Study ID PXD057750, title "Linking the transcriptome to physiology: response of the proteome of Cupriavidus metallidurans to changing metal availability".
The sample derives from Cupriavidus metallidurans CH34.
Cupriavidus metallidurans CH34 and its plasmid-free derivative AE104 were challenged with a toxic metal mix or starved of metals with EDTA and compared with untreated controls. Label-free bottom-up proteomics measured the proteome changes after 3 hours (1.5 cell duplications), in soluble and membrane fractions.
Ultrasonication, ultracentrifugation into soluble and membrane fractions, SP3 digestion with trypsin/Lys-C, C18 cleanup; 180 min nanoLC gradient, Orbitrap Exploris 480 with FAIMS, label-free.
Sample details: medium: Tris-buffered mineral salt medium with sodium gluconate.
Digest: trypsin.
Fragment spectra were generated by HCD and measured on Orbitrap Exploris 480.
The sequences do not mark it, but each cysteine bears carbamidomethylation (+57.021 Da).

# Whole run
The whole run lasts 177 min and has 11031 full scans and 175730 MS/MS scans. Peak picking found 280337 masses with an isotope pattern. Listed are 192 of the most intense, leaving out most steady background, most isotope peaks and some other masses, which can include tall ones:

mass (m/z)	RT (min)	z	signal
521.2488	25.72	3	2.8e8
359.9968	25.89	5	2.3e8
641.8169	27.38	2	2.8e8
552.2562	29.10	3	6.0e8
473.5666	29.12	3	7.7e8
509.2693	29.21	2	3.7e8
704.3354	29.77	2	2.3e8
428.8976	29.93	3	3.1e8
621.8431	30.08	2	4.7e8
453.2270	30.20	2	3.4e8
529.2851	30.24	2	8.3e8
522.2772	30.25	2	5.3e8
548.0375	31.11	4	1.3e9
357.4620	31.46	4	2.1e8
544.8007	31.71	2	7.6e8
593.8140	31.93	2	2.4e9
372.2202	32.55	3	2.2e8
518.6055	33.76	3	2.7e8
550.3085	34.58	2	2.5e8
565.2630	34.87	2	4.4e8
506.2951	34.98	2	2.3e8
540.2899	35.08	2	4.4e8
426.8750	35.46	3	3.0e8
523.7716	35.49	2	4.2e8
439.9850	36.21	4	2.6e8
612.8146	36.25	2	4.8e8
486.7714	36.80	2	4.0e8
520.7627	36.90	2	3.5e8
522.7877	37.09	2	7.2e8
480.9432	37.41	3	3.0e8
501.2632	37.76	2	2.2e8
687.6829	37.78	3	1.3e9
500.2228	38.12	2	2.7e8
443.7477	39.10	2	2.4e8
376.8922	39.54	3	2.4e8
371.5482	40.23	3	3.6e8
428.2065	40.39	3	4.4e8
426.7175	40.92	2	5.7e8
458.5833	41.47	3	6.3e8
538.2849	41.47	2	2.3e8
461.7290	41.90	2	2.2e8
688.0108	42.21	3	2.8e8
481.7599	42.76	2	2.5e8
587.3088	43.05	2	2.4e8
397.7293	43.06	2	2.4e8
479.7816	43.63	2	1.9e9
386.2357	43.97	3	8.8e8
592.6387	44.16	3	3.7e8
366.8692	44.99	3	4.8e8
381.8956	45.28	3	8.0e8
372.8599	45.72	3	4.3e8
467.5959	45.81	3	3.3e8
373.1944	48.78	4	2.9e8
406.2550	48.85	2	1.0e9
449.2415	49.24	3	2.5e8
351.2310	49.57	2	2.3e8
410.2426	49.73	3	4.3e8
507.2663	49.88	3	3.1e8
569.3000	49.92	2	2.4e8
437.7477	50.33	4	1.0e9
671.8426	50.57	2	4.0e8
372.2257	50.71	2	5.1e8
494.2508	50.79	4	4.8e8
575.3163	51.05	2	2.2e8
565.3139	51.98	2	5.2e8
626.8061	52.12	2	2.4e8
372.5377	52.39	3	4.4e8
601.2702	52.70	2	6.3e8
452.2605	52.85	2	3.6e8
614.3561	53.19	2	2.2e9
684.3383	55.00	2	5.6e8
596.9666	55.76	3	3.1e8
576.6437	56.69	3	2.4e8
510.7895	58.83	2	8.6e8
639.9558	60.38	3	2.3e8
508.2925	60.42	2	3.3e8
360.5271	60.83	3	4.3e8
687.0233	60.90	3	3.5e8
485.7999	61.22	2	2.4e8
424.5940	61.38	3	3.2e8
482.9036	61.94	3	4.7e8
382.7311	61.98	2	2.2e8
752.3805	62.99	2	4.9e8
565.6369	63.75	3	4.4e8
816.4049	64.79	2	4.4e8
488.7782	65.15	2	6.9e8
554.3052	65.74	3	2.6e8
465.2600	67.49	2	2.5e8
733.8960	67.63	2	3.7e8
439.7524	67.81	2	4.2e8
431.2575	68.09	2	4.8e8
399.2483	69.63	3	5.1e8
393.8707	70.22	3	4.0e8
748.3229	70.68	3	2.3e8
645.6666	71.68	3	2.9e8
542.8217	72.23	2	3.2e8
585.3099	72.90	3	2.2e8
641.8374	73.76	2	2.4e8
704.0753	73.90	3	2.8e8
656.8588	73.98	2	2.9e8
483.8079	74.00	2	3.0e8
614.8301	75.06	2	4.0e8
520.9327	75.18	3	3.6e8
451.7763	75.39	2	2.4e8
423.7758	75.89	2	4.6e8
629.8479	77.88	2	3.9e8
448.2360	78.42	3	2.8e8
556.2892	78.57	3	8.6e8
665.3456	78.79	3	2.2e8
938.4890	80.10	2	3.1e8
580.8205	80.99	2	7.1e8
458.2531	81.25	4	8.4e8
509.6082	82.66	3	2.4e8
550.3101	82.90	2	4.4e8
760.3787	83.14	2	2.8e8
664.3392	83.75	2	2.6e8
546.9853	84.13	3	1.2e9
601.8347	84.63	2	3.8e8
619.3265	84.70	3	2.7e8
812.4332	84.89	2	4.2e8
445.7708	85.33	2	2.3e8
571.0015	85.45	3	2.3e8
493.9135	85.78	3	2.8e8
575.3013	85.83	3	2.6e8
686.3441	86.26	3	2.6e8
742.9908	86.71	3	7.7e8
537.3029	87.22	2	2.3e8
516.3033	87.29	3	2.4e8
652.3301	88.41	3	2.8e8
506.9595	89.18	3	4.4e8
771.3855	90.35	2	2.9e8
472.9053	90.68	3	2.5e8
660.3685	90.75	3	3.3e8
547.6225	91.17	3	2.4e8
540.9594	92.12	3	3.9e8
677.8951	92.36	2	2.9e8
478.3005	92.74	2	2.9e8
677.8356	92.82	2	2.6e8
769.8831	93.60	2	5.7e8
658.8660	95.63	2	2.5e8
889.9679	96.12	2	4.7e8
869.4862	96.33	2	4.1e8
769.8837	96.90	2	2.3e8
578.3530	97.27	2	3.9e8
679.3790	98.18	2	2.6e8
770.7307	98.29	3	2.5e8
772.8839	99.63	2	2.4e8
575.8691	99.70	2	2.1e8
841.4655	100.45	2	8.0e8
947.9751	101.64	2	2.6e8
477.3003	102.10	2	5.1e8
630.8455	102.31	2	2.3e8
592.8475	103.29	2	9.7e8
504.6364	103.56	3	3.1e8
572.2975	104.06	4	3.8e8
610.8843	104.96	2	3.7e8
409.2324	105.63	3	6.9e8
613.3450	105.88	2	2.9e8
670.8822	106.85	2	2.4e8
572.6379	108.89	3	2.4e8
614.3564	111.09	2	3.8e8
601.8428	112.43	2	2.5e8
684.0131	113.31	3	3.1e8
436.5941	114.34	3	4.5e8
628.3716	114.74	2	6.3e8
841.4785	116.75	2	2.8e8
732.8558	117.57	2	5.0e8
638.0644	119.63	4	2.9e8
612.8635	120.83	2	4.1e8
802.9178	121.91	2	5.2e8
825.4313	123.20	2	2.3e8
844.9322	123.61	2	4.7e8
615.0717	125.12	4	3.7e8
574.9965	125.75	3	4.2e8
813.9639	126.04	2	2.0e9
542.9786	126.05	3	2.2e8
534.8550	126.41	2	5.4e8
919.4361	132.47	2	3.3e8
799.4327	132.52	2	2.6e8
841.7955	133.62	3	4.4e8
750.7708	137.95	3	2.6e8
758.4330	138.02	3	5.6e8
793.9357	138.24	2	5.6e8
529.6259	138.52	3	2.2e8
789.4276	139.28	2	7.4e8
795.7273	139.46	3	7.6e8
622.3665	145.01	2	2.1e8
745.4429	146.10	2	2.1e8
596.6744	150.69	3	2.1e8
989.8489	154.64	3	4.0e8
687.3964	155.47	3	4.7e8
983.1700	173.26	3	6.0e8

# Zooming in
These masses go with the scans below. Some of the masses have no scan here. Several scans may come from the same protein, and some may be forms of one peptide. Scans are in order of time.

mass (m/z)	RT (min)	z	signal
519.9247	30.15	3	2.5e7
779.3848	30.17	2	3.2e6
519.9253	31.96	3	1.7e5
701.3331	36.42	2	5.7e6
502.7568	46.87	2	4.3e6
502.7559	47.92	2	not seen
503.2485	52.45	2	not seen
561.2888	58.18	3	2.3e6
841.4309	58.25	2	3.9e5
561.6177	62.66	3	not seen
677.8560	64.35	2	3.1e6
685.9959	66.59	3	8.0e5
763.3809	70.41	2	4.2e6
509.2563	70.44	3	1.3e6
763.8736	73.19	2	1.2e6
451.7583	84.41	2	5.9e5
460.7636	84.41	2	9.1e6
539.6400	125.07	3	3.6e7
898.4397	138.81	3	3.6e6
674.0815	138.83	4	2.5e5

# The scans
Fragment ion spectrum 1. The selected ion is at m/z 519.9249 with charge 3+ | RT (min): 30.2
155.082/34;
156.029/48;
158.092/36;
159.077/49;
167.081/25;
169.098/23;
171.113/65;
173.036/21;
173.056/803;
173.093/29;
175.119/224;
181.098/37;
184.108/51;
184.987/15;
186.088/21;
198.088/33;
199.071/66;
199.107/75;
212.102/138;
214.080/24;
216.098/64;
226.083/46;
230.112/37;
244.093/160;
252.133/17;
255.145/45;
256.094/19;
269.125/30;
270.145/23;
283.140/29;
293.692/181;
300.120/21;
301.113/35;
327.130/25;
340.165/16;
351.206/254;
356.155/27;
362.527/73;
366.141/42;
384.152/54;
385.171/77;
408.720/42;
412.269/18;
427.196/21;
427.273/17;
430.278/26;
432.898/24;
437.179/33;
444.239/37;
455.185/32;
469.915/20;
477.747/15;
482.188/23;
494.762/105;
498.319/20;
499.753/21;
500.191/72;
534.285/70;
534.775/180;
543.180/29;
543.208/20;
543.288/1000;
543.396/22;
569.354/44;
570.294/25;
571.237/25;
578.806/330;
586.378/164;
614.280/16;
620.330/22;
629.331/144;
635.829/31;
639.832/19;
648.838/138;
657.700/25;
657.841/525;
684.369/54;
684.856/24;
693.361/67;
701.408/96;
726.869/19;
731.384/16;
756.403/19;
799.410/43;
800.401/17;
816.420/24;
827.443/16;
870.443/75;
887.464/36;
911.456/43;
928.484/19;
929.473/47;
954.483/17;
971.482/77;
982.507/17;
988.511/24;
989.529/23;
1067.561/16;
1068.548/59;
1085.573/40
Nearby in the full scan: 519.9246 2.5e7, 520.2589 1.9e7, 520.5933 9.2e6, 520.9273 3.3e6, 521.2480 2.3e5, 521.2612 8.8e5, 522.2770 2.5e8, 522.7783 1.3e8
Marked peaks: 175.119 [y1 +R], 586.378 [y5], 293.692 [y5²⁺], 701.408 [y6 +D], 351.206 [y6²⁺], 408.720 [y7²⁺ +D], 887.464 [y8 +A], 444.239 [y8²⁺], 988.511 [y9 +T], 494.762 [y9²⁺], 1085.573 [y10 +P], 543.288 [y10²⁺], 578.806 [y11²⁺ +A], 629.331 [y12²⁺ +T], 657.841 [y13²⁺ +G], 693.361 [y14²⁺ +A], 173.056 [b2 +DG], 244.093 [b3 +A], 301.113 [b4 +G], 158.092 [y1-NH3], 427.273 [y3-NH3], 498.319 [y4-NH3], 569.354 [y5-NH3], 799.410 [y7-NH3], 870.443 [y8-NH3], 971.482 [y9-NH3], 1067.561 [y10-H2O], 1068.548 [y10-NH3], 534.285 [y10-H2O²⁺], 534.775 [y10-NH3²⁺], 570.294 [y11-NH3²⁺], 620.330 [y12-H2O²⁺], 648.838 [y13-H2O²⁺], 226.083 [b3-H2O], 384.152 [b5-H2O], 455.185 [b6-H2O], 216.098 [a3], 155.082 [internal TA-H2O], 159.077 [internal GT], 169.098 [internal AP], 171.113 [internal PT-CO], 173.093 [internal TA], 181.098 [internal PT-H2O], 186.088 [internal GAG], 199.107 [internal PT], 212.102 [internal AGT-H2O], 230.112 [internal AGT], 252.133 [internal TAP-H2O], 270.145 [internal TAP], 385.171 [internal PTAD], 412.269 [internal AALR], 571.237 [internal PTADDA]
Sequences that fit:
- DGAGTAPTADDAALRR [99%]
Source protein: Leucine--tRNA ligase (leuS, Q1LJ30)

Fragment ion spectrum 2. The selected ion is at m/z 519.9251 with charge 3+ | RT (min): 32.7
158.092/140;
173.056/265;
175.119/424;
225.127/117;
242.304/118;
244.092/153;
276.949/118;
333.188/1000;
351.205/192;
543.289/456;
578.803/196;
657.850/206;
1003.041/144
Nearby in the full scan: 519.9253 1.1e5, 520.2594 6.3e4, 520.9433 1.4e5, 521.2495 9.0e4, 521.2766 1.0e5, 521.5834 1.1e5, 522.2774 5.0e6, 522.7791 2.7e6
The same precursor as scan 1, but 3 min later. Recurring here: scan 1's b2, b3, y1, y6²⁺, y10²⁺, y11²⁺ and y13²⁺.
Marked peaks: 175.119 [y1 +R], 351.205 [y6²⁺], 543.289 [y10²⁺], 578.803 [y11²⁺ +A], 657.850 [y13²⁺ +GT], 173.056 [b2 +DG], 244.092 [b3 +A], 158.092 [y1-NH3]
Sequences that fit:
- DGAGTAPTADDAALRR [90%]
Source protein: Leucine--tRNA ligase (leuS, Q1LJ30)

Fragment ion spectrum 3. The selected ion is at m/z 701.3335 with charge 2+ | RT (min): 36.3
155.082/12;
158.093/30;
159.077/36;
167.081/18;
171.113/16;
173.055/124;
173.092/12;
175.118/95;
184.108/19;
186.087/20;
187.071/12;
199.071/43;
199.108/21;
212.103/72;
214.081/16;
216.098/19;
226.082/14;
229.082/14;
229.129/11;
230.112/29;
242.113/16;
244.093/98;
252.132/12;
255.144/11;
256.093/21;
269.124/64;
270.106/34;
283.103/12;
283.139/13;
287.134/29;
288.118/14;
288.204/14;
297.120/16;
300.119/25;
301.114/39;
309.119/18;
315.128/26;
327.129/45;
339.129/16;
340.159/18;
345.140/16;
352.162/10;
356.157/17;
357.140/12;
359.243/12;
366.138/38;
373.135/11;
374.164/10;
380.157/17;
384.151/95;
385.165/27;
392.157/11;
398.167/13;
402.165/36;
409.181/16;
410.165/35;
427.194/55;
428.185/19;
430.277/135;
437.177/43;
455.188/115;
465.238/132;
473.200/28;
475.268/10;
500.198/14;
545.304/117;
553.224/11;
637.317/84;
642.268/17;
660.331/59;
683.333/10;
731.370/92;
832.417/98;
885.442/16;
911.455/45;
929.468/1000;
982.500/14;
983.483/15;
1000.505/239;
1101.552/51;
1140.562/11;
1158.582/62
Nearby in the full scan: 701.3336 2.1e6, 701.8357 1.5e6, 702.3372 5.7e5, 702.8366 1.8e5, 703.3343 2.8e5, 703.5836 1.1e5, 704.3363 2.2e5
Against scan 1, the neutral mass is about 156.10 Da lighter. The peaks in common include scan 1's b2, b3, b4 and y1. Moved by the same mass: scan 1's y5 to 430.277 (y4 here), y6 to 545.304 (y5 here), y8 to 731.370 (y7 here), y9 to 832.417 (y8 here), y10 to 929.468 (y9 here).
Marked peaks: 175.118 [y1 +R], 288.204 [y2 +L], 359.243 [y3 +A], 430.277 [y4 +A], 545.304 [y5 +D], 660.331 [y6 +D], 731.370 [y7 +A], 832.417 [y8 +T], 929.468 [y9 +P], 465.238 [y9²⁺], 1000.505 [y10 +A], 1101.552 [y11 +T], 1158.582 [y12 +G], 173.055 [b2 +DG], 244.093 [b3 +A], 301.114 [b4 +G], 402.165 [b5 +T], 473.200 [b6 +A], 158.093 [y1-NH3], 911.455 [y9-H2O], 982.500 [y10-H2O], 983.483 [y10-NH3], 1140.562 [y12-H2O], 226.082 [b3-H2O], 283.103 [b4-H2O], 384.151 [b5-H2O], 455.188 [b6-H2O], 216.098 [a3], 374.164 [a5], 155.082 [internal TA-H2O], 159.077 [internal GT], 171.113 [internal PT-CO], 173.092 [internal TA], 186.087 [internal GAG], 187.071 [internal AD], 199.108 [internal PT], 212.103 [internal AGT-H2O], 230.112 [internal AGT], 270.106 [internal TAD-H2O], 287.134 [internal GAGT], 288.118 [internal TAD], 373.135 [internal ADDA], 500.198 [internal PTADD]
Sequences that fit:
- DGAGTAPTADDAALR [99%]
Source protein: Leucine--tRNA ligase (leuS, Q1LJ30)

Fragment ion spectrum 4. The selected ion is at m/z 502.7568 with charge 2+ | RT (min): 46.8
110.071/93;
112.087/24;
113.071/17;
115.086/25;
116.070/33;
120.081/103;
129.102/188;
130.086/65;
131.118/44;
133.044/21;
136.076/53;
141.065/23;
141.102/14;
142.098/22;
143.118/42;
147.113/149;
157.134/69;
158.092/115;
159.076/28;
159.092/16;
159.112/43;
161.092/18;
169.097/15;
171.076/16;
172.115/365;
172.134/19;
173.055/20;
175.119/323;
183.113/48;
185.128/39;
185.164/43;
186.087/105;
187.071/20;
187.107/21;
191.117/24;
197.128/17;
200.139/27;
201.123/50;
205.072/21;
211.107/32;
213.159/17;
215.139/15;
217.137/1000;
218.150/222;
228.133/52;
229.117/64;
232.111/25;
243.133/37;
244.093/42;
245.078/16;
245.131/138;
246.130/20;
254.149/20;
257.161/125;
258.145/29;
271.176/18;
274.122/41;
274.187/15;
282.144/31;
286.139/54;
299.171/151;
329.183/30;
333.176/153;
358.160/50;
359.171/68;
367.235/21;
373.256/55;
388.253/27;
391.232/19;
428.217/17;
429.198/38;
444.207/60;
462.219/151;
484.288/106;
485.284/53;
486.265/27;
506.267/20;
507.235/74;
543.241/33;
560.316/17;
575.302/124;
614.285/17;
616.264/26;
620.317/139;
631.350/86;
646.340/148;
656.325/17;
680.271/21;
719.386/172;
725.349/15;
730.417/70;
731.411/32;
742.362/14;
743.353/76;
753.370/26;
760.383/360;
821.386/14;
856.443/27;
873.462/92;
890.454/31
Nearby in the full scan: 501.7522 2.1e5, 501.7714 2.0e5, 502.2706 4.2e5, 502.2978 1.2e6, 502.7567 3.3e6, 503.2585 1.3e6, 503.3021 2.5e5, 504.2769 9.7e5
Marked peaks: 147.113 [y1 +K], 218.150 [y2 +A], 333.176 [y3 +D], 462.219 [y4 +E], 575.302 [y5 +L], 646.340 [y6 +A], 760.383 [y7 +N], 873.462 [y8 +L], 245.131 [b2 +ML], 359.171 [b3 +N], 129.102 [y1-H2O], 130.086 [y1-NH3], 200.139 [y2-H2O], 201.123 [y2-NH3], 444.207 [y4-H2O], 743.353 [y7-NH3], 856.443 [y8-NH3], 217.137 [a2], 157.134 [internal AL-CO], 158.092 [internal NA-CO], 159.076 [internal DA-CO], 185.128 [internal AL], 186.087 [internal NA], 187.071 [internal DA], 215.139 [internal LE-CO], 228.133 [internal LN], 243.133 [internal LE], 245.078 [internal ED], 299.171 [internal LNA], 358.160 [internal LED], 429.198 [internal ALED]
Sequences that fit:
- MLNALEDAK [99%]
Source protein: Leucine--tRNA ligase (leuS, Q1LJ30)
Looks chimeric with: ICVAALNSR (2+), giving 175.119 [y1], 274.122 [b2], 560.316 [y5], 631.350 [y6], 730.417 [y7], 890.454 [y8]

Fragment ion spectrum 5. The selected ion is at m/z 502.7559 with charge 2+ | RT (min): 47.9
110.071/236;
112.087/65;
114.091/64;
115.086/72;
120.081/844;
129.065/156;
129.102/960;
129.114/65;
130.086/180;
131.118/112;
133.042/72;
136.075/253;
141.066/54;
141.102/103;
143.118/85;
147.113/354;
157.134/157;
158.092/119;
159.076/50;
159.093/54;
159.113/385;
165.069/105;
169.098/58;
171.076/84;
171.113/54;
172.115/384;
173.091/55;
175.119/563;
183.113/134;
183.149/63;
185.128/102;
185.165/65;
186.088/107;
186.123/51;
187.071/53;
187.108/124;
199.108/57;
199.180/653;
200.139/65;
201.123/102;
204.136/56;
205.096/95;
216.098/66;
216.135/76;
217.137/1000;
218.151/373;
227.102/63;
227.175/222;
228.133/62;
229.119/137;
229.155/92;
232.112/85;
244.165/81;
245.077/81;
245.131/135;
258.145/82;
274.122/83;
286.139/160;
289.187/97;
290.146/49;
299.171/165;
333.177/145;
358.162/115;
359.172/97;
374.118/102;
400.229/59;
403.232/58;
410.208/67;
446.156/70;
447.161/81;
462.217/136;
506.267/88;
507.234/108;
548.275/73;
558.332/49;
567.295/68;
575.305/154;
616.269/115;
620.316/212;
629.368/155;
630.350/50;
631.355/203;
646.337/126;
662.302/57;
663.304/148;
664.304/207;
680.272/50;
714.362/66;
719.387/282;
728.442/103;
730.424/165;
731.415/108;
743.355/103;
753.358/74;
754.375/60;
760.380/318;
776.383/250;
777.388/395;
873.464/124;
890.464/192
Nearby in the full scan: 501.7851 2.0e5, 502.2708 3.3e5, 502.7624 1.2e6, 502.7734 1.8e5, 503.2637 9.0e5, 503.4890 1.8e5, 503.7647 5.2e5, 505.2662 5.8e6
The same precursor as scan 4. The peaks in common include that scan's y1, y2, y3, y4, y5, y6, y7 and y8.
Marked peaks: 147.113 [y1 +K], 218.151 [y2 +A], 333.177 [y3 +D], 462.217 [y4 +E], 575.305 [y5 +L], 646.337 [y6 +A], 760.380 [y7 +N], 873.464 [y8 +L], 245.131 [b2 +ML], 359.172 [b3 +N], 129.102 [y1-H2O], 130.086 [y1-NH3], 200.139 [y2-H2O], 201.123 [y2-NH3], 743.355 [y7-NH3], 217.137 [a2], 299.171 [internal LNA], 358.162 [internal LED]
Sequences that fit:
- MLNALEDAK [99%]
Source protein: Leucine--tRNA ligase (leuS, Q1LJ30)

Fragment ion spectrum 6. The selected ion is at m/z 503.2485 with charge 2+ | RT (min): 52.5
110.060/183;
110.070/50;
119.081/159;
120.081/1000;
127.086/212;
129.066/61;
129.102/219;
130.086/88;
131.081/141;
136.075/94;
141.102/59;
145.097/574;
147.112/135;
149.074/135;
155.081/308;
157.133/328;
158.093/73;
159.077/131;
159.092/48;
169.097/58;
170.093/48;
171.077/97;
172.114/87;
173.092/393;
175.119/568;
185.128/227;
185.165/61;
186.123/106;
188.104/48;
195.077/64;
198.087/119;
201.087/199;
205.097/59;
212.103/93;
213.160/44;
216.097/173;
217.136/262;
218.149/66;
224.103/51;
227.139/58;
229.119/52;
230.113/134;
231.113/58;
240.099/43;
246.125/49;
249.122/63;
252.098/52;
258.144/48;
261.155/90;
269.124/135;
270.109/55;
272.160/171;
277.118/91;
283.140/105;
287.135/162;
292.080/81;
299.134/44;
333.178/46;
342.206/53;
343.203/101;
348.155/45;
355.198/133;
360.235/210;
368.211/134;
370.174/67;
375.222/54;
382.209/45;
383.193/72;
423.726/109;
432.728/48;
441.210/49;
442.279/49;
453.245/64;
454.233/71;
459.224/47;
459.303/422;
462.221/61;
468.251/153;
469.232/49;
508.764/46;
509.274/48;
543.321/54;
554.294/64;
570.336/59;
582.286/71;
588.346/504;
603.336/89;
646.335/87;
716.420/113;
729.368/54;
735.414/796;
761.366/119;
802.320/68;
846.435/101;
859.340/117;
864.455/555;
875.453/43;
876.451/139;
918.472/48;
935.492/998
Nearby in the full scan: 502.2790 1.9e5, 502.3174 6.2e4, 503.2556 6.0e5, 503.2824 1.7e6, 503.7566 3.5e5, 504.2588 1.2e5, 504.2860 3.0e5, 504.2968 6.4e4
Against scan 4, the neutral mass is about 0.98 Da heavier. Shared peaks include scan 4's y1, y2, y3, y4 and y6. Moved by the same mass: that scan's y7 to 761.366.
Marked peaks: 147.112 [y1 +K], 218.149 [y2 +A], 333.178 [y3 +D], 462.221 [y4 +E], 646.335 [y6 +AL], 761.366 [y7 +N(deam)], 129.102 [y1-H2O], 130.086 [y1-NH3], 217.136 [a2]
Sequences that fit:
- MLN(deam)ALEDAK [80%]
Source protein: Leucine--tRNA ligase (leuS, Q1LJ30), if the peptide is right

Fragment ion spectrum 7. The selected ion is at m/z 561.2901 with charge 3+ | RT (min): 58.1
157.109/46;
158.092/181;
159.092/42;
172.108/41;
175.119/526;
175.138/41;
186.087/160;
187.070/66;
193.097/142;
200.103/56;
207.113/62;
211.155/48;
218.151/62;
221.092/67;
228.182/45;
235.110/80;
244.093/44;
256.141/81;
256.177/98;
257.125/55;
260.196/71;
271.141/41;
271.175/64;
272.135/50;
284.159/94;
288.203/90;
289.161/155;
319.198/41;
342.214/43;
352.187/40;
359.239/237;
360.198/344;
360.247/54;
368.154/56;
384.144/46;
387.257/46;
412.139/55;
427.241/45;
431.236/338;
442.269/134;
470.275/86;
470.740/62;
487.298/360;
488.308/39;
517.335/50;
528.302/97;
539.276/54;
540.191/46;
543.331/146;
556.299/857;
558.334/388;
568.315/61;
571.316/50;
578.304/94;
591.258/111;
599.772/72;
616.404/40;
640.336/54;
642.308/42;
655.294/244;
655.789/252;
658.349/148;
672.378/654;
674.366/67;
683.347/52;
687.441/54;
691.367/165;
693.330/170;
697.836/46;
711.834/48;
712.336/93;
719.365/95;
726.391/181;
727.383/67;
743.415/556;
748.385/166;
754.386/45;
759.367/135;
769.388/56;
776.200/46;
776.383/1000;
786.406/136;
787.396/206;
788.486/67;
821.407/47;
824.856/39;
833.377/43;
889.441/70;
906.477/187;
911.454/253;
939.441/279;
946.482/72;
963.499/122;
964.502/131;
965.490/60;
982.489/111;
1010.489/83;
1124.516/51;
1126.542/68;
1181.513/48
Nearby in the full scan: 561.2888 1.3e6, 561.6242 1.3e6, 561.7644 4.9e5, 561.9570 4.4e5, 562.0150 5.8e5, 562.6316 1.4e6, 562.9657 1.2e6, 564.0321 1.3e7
Marked peaks: 175.119 [y1 +R], 288.203 [y2 +I], 359.239 [y3 +A], 487.298 [y4 +Q], 558.334 [y5 +A], 672.378 [y6 +N], 743.415 [y7 +A], 906.477 [y8 +Y], 963.499 [y9 +G], 256.177 [b2 +RV], 556.299 [b4 +WN], 719.365 [b5 +Y], 776.383 [b6 +G], 939.441 [b7 +Y], 1010.489 [b8 +A], 1124.516 [b9 +N], 697.836 [b12²⁺ +AQA], 157.109 [y1-H2O], 158.092 [y1-NH3], 271.175 [y2-NH3], 342.214 [y3-NH3], 470.275 [y4-NH3], 726.391 [y7-NH3], 946.482 [y9-NH3], 539.276 [b4-NH3], 228.182 [a2], 528.302 [a4], 691.367 [a5], 748.385 [a6], 911.454 [a7], 982.489 [a8], 172.108 [internal AQ-CO], 186.087 [internal AN], 193.097 [internal YG-CO], 200.103 [internal AQ], 207.113 [internal YA-CO], 221.092 [internal YG], 235.110 [internal YA], 257.125 [internal ANA], 271.141 [internal AQA], 159.092 [Imm-W], 964.502 [y9+i]
Sequences that fit:
- RVWNYGYANAQAIR [99%]
Source protein: Leucine--tRNA ligase (leuS, Q1LJ30)
Looks chimeric with: GCGHQAADRVEQLQDFAAGGR (4+), giving 289.161 [y3], 360.198 [y4], 412.139 [b4], 431.236 [y5], 578.304 [y6], 693.330 [y7], 1181.513 [b11]

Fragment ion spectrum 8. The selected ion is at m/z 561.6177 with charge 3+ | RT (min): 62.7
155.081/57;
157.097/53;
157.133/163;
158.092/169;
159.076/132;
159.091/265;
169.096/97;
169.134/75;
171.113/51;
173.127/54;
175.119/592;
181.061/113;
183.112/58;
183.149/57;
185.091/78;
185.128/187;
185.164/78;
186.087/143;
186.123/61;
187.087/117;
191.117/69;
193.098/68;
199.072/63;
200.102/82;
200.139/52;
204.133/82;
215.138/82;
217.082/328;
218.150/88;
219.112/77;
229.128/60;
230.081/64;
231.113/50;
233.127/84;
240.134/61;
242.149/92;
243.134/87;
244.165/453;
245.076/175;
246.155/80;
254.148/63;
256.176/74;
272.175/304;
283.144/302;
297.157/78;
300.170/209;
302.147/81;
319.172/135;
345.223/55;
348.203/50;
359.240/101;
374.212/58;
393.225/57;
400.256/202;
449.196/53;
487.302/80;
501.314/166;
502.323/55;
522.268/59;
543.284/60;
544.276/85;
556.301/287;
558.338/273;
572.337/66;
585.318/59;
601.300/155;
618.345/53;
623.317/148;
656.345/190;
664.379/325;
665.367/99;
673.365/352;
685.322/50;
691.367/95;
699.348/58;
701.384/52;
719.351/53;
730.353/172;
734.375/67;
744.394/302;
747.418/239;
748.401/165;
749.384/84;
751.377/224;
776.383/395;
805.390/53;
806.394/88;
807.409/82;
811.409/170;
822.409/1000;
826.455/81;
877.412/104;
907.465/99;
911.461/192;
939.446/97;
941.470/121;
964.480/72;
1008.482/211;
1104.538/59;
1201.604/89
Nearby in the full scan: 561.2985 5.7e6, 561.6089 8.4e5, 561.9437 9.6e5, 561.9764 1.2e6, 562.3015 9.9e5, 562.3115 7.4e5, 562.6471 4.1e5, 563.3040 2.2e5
Against scan 7, this peptide measures about 0.98 Da heavier. The peaks in common include that scan's b4, b5, b6, b7, y1, y3, y4 and y5. Moved by the same mass: that scan's y6 to 673.365, y7 to 744.394, y8 to 907.465, y9 to 964.480.
Marked peaks: 175.119 [y1 +R], 359.240 [y3 +AI], 487.302 [y4 +Q], 558.338 [y5 +A], 673.365 [y6 +N(deam)], 744.394 [y7 +A], 907.465 [y8 +Y], 964.480 [y9 +G], 256.176 [b2 +RV], 556.301 [b4 +WN], 719.351 [b5 +Y], 776.383 [b6 +G], 939.446 [b7 +Y], 158.092 [y1-NH3], 656.345 [y6-NH3], 691.367 [a5], 159.091 [Imm-W]
Sequences that fit:
- RVWNYGYAN(deam)AQAIR [99%]
Source protein: Leucine--tRNA ligase (leuS, Q1LJ30)

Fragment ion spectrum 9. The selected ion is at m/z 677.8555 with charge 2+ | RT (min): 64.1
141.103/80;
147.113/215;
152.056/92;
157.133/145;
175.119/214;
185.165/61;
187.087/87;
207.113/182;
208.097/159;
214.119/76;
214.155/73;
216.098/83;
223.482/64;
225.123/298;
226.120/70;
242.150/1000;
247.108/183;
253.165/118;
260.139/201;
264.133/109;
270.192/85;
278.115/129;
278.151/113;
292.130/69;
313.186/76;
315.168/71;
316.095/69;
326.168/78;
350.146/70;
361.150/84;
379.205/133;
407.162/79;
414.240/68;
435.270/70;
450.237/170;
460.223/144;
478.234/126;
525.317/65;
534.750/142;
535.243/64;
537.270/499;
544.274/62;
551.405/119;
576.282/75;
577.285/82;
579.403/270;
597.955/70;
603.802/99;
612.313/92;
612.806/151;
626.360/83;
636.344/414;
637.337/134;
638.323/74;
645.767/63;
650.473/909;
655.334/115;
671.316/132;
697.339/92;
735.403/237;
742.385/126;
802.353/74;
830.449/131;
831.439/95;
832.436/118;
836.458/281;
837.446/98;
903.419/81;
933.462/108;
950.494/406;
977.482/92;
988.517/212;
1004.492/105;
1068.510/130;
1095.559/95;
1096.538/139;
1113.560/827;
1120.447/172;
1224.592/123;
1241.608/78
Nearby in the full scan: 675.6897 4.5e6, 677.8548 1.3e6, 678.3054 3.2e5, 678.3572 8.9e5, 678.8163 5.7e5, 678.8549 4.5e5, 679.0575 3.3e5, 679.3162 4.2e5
Marked peaks: 147.113 [y1 +K], 278.151 [y2 +M], 379.205 [y3 +T], 450.237 [y4 +A], 537.270 [y5 +S], 636.344 [y6 +V], 735.403 [y7 +V], 836.458 [y8 +T], 950.494 [y9 +N], 1113.560 [y10 +Y], 1241.608 [y11 +Q], 242.150 [b2 +IQ], 933.462 [y9-NH3], 1095.559 [y10-H2O], 1096.538 [y10-NH3], 1224.592 [y11-NH3], 612.313 [y11-H2O²⁺], 612.806 [y11-NH3²⁺], 225.123 [b2-NH3], 214.155 [a2], 216.098 [internal NT], 264.133 [internal QY-CO], 278.115 [internal YN], 292.130 [internal QY], 315.168 [internal NTV]
Sequences that fit:
- IQYNTVVSATMK [99%]
Source protein: Leucine--tRNA ligase (leuS, Q1LJ30)

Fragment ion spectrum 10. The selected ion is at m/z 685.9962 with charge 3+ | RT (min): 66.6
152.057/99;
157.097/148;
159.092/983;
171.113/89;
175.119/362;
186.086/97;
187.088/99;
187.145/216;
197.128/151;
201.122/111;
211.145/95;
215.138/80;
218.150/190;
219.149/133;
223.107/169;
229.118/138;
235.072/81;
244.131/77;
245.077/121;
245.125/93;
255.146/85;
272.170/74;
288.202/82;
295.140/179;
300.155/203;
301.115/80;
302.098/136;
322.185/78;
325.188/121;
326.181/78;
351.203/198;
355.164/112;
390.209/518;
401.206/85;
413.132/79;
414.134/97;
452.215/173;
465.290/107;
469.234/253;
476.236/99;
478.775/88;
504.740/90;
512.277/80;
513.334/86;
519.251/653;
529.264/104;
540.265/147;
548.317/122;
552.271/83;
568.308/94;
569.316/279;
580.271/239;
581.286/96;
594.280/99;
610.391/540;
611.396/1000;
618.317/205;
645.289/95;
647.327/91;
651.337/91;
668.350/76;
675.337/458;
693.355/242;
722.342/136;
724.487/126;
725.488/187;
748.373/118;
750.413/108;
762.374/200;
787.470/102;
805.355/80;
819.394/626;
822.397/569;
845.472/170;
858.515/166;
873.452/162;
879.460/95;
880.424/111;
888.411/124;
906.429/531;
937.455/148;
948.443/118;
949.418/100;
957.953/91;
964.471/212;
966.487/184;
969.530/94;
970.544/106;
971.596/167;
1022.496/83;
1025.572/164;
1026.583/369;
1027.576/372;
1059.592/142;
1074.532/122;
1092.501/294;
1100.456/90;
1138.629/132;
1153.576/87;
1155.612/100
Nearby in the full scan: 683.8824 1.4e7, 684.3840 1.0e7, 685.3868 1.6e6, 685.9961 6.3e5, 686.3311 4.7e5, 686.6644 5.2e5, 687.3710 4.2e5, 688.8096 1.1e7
Marked peaks: 175.119 [y1 +R], 390.209 [y4 +GAS], 519.251 [y5 +E], 618.317 [y6 +V], 675.337 [y7 +G], 762.374 [y8 +S], 819.394 [y9 +G], 906.429 [y10 +S], 1092.501 [y11 +W], 594.280 [b6], 722.342 [b7 +Q], 964.471 [b9 +LE], 245.125 [y2-NH3], 888.411 [y10-H2O], 948.443 [y18-H2O²⁺], 452.215 [internal PPEQ], 580.271 [internal PPEQQ], 693.355 [internal PPEQQL], 159.092 [Imm-W]
Sequences that fit:
- AAPPEQQLEWSGSGVEGASR [99%]
Source protein: Leucine--tRNA ligase (leuS, Q1LJ30)

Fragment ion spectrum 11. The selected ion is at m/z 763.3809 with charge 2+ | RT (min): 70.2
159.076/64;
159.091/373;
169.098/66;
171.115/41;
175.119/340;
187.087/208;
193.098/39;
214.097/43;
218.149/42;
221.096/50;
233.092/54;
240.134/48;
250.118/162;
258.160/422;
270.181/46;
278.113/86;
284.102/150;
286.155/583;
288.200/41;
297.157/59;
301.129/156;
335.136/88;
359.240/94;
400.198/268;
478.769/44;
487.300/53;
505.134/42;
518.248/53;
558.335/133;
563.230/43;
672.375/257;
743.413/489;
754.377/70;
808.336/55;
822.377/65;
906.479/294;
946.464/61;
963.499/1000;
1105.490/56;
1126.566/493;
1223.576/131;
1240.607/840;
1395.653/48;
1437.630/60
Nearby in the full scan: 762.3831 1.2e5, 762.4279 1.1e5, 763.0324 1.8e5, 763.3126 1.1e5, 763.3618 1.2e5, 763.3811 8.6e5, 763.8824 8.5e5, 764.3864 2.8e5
Against scan 7, the neutral mass is about 156.10 Da lighter. The peaks in common include that scan's y2, y3, y4, y5, y6, y7, y8 and y9. Moved by the same mass: that scan's b4 to 400.198 (b3 here).
Marked peaks: 175.119 [y1 +R], 288.200 [y2 +I], 359.240 [y3 +A], 487.300 [y4 +Q], 558.335 [y5 +A], 672.375 [y6 +N], 743.413 [y7 +A], 906.479 [y8 +Y], 963.499 [y9 +G], 1126.566 [y10 +Y], 1240.607 [y11 +N], 286.155 [b2 +VW], 400.198 [b3 +N], 1223.576 [y11-NH3], 258.160 [a2], 754.377 [parent-H2O²⁺], 250.118 [internal NY-CO], 278.113 [internal NY], 301.129 [internal WN], 335.136 [internal NYG], 159.091 [Imm-W]
Sequences that fit:
- VWNYGYANAQAIR [99%]
Source protein: Leucine--tRNA ligase (leuS, Q1LJ30)

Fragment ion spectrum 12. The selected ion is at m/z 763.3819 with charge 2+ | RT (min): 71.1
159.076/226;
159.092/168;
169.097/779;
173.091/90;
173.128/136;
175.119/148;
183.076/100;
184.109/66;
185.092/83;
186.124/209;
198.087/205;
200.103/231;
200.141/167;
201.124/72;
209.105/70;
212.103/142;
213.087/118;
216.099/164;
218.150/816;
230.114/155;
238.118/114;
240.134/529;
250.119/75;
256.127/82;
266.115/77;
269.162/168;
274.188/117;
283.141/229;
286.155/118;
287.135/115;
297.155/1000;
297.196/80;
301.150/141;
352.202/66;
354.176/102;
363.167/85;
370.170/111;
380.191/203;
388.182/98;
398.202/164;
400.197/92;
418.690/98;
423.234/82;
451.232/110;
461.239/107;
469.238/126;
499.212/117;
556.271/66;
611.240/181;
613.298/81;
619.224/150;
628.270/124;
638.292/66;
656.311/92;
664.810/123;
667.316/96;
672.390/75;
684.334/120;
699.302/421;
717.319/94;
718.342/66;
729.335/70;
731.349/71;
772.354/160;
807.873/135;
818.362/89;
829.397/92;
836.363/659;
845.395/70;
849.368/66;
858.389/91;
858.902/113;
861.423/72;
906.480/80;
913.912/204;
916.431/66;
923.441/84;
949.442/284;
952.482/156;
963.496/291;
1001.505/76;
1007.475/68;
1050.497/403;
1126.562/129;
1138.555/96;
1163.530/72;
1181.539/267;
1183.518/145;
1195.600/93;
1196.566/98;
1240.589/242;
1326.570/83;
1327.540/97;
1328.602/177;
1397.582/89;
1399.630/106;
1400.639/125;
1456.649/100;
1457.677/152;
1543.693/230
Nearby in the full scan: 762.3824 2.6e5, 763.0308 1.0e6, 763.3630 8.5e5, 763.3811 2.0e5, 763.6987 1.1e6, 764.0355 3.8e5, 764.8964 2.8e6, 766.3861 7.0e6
Same precursor as scan 11. Recurring here: that scan's b2, b3, y1, y8, y9, y10 and y11.
Marked peaks: 175.119 [y1 +R], 906.480 [y8], 963.496 [y9 +G], 1126.562 [y10 +Y], 1240.589 [y11 +N], 286.155 [b2 +VW], 400.197 [b3 +N], 836.363 [b7-H2O], 159.092 [Imm-W]
Sequences that fit:
- VWNYGYANAQAIR [90%]
Source protein: Leucine--tRNA ligase (leuS, Q1LJ30)

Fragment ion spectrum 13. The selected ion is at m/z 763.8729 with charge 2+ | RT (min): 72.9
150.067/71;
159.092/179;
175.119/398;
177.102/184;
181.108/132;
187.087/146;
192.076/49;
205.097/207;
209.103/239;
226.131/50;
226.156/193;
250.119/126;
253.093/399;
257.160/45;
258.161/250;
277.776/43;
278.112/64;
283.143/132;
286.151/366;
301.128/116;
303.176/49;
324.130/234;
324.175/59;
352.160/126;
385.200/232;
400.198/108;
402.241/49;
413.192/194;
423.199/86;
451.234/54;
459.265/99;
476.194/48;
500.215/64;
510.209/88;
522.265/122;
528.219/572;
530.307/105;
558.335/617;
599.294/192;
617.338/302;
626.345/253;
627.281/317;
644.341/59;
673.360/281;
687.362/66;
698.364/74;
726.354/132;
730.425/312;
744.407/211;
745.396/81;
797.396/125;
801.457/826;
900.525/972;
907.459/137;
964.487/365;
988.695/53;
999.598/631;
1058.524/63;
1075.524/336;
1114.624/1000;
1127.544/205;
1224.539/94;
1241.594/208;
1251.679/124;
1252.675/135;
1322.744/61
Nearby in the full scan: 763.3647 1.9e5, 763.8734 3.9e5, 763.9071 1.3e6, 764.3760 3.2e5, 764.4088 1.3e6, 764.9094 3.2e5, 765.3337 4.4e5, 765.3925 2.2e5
Relative to scan 12, the neutral mass is about 0.98 Da heavier. The peaks in common include that scan's b2, b3 and y1. Moved by the same mass: scan 12's y8 to 907.459, y9 to 964.487, y10 to 1127.544, y11 to 1241.594.
Marked peaks: 175.119 [y1 +R], 558.335 [y5], 673.360 [y6 +N(deam)], 744.407 [y7 +A], 907.459 [y8 +Y], 964.487 [y9 +G], 1127.544 [y10 +Y], 1241.594 [y11 +N], 286.151 [b2 +VW], 400.198 [b3 +N], 258.161 [a2], 159.092 [Imm-W]
Sequences that fit:
- VWNYGYAN(deam)AQAIR [99%]
Source protein: Leucine--tRNA ligase (leuS, Q1LJ30)

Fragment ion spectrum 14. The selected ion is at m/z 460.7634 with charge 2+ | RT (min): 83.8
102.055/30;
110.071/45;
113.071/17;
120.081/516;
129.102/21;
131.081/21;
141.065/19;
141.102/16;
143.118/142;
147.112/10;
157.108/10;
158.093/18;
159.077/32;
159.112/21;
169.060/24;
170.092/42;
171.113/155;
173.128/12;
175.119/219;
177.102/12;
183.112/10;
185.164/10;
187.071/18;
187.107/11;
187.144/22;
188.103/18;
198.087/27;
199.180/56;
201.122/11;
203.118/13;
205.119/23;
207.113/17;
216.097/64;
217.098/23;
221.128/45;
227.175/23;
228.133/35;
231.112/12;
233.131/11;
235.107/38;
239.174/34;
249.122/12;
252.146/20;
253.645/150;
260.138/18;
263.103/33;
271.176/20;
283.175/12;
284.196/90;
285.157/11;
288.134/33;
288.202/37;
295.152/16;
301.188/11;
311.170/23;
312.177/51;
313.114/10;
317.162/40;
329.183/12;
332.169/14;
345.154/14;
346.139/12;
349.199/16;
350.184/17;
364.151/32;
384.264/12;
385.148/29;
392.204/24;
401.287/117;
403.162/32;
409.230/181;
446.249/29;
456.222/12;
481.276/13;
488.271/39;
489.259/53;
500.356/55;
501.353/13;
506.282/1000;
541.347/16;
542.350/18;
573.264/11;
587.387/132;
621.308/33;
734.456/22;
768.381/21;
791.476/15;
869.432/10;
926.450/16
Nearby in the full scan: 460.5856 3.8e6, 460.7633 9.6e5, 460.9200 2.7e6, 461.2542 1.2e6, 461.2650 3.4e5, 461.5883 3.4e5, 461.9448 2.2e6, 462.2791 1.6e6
Marked peaks: 175.119 [y1 +R], 288.202 [y2 +L], 401.287 [y3 +L], 500.356 [y4 +V], 587.387 [y5 +S], 734.456 [y6 +F], 791.476 [y7 +G], 187.071 [b2 +EG], 157.108 [y1-H2O], 158.093 [y1-NH3], 271.176 [y2-NH3], 384.264 [y3-NH3], 169.060 [b2-H2O], 403.162 [b4-H2O], 102.055 [a1], 159.077 [a2], 120.081 [Imm-F]
Sequences that fit:
- EGFSVLLR [99%]
Source protein: Leucine--tRNA ligase (leuS, Q1LJ30)
Looks chimeric with: LGILGGTFDPPHR (3+), giving 171.113 [b2], 284.196 [b3], 312.177 [y2], 409.230 [y3], 506.282 [y4], 621.308 [y5], 768.381 [y6], 926.450 [y8]

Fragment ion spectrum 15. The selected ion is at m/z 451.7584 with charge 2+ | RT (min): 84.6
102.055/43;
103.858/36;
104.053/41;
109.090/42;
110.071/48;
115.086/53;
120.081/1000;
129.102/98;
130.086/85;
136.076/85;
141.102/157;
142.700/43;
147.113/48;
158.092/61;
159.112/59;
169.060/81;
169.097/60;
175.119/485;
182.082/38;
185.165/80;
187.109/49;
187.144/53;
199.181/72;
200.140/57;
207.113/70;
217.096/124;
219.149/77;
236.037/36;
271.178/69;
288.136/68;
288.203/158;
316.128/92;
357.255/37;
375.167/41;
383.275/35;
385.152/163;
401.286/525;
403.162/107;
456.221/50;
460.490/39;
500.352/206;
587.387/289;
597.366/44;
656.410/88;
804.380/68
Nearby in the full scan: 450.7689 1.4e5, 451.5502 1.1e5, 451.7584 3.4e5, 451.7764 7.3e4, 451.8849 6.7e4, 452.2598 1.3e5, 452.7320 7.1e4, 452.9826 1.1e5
Against scan 14, the neutral mass is about 18.01 Da lighter. Recurring here: scan 14's y1, y2, y3, y4 and y5. Shifted by that mass: scan 14's b2 to 169.060.
Marked peaks: 175.119 [y1 +R], 288.203 [y2 +L], 401.286 [y3 +L], 500.352 [y4 +V], 587.387 [y5 +S], 169.060 [b2 +(pyro)-EG], 316.128 [b3 +F], 403.162 [b4 +S], 158.092 [y1-NH3], 271.178 [y2-NH3], 383.275 [y3-H2O], 385.152 [b4-H2O], 288.136 [a3], 375.167 [a4], 159.112 [internal SV-CO], 169.097 [internal SV-H2O], 187.109 [internal SV], 102.055 [Imm-E], 120.081 [Imm-F]
Sequences that fit:
- (pyro)-EGFSVLLR [75%]
Source protein: Leucine--tRNA ligase (leuS, Q1LJ30), if the peptide is right

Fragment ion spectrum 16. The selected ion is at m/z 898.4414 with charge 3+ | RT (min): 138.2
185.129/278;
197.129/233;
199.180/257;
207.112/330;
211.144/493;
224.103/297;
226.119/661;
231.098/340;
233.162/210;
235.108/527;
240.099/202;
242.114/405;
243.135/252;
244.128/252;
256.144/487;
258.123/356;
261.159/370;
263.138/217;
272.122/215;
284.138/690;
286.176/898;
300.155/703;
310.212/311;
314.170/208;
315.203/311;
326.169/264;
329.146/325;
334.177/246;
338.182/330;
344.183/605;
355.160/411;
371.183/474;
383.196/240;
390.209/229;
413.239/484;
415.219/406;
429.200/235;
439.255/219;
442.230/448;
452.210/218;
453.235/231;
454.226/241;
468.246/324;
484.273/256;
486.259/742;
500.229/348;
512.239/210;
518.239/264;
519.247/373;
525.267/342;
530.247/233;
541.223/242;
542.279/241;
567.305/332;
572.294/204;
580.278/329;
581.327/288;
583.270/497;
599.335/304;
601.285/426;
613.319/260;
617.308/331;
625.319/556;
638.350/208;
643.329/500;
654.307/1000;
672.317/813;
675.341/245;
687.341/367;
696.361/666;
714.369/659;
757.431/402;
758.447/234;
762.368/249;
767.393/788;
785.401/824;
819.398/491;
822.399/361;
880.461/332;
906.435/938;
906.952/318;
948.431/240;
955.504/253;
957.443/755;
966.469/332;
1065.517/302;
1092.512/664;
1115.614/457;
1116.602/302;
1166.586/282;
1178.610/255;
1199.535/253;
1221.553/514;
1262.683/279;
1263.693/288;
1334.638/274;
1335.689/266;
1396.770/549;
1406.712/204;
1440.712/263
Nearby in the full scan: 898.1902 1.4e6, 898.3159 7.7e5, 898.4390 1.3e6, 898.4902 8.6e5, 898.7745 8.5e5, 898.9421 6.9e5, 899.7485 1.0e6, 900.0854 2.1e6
Against scan 10, the neutral mass is about 637.34 Da heavier. Recurring here: that scan's y4, y5, y7, y8, y9, y10 and y11.
Marked peaks: 390.209 [y4], 519.247 [y5 +E], 675.341 [y7 +GV], 762.368 [y8 +S], 819.398 [y9 +G], 906.435 [y10 +S], 1092.512 [y11 +W], 1221.553 [y12 +E], 1334.638 [y13 +L], 957.443 [y18²⁺], 261.159 [b2 +LF], 601.285 [y6-NH3], 948.431 [y18-H2O²⁺], 233.162 [a2]
Sequences that fit:
- LFVMFAAPPEQQLEWSGSGVEGASR [90%]
Source protein: Leucine--tRNA ligase (leuS, Q1LJ30)

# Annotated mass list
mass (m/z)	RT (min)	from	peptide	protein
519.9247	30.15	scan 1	DGAGTAPTADDAALRR	leuS
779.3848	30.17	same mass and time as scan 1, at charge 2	DGAGTAPTADDAALRR	leuS
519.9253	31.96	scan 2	DGAGTAPTADDAALRR	leuS
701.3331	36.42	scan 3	DGAGTAPTADDAALR	leuS
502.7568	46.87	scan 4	MLNALEDAK	leuS
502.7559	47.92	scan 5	MLNALEDAK	leuS
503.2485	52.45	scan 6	MLN(deam)ALEDAK (uncertain)	leuS, if the peptide is right
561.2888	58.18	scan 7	RVWNYGYANAQAIR	leuS
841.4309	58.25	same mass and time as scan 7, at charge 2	RVWNYGYANAQAIR	leuS
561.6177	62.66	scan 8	RVWNYGYAN(deam)AQAIR	leuS
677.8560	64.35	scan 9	IQYNTVVSATMK	leuS
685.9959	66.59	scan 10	AAPPEQQLEWSGSGVEGASR	leuS
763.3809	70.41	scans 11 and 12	VWNYGYANAQAIR	leuS
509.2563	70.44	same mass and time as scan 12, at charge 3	VWNYGYANAQAIR	leuS
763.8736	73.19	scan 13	VWNYGYAN(deam)AQAIR	leuS
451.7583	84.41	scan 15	(pyro)-EGFSVLLR (uncertain)	leuS, if the peptide is right
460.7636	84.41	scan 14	EGFSVLLR	leuS
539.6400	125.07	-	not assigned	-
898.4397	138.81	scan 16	LFVMFAAPPEQQLEWSGSGVEGASR	leuS
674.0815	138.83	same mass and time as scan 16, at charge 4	LFVMFAAPPEQQLEWSGSGVEGASR	leuS

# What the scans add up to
- Scans 1, 2, 3, 4, 5, 7, 8, 9, 10, 11, 12, 13, 14 and 16: 9 peptides of Leucine--tRNA ligase (leuS, Q1LJ30). These scans cover residues 661-685, 689-718, 734-754 and 763-770 of its 873 residues. Scans 6 and 15 may belong here too.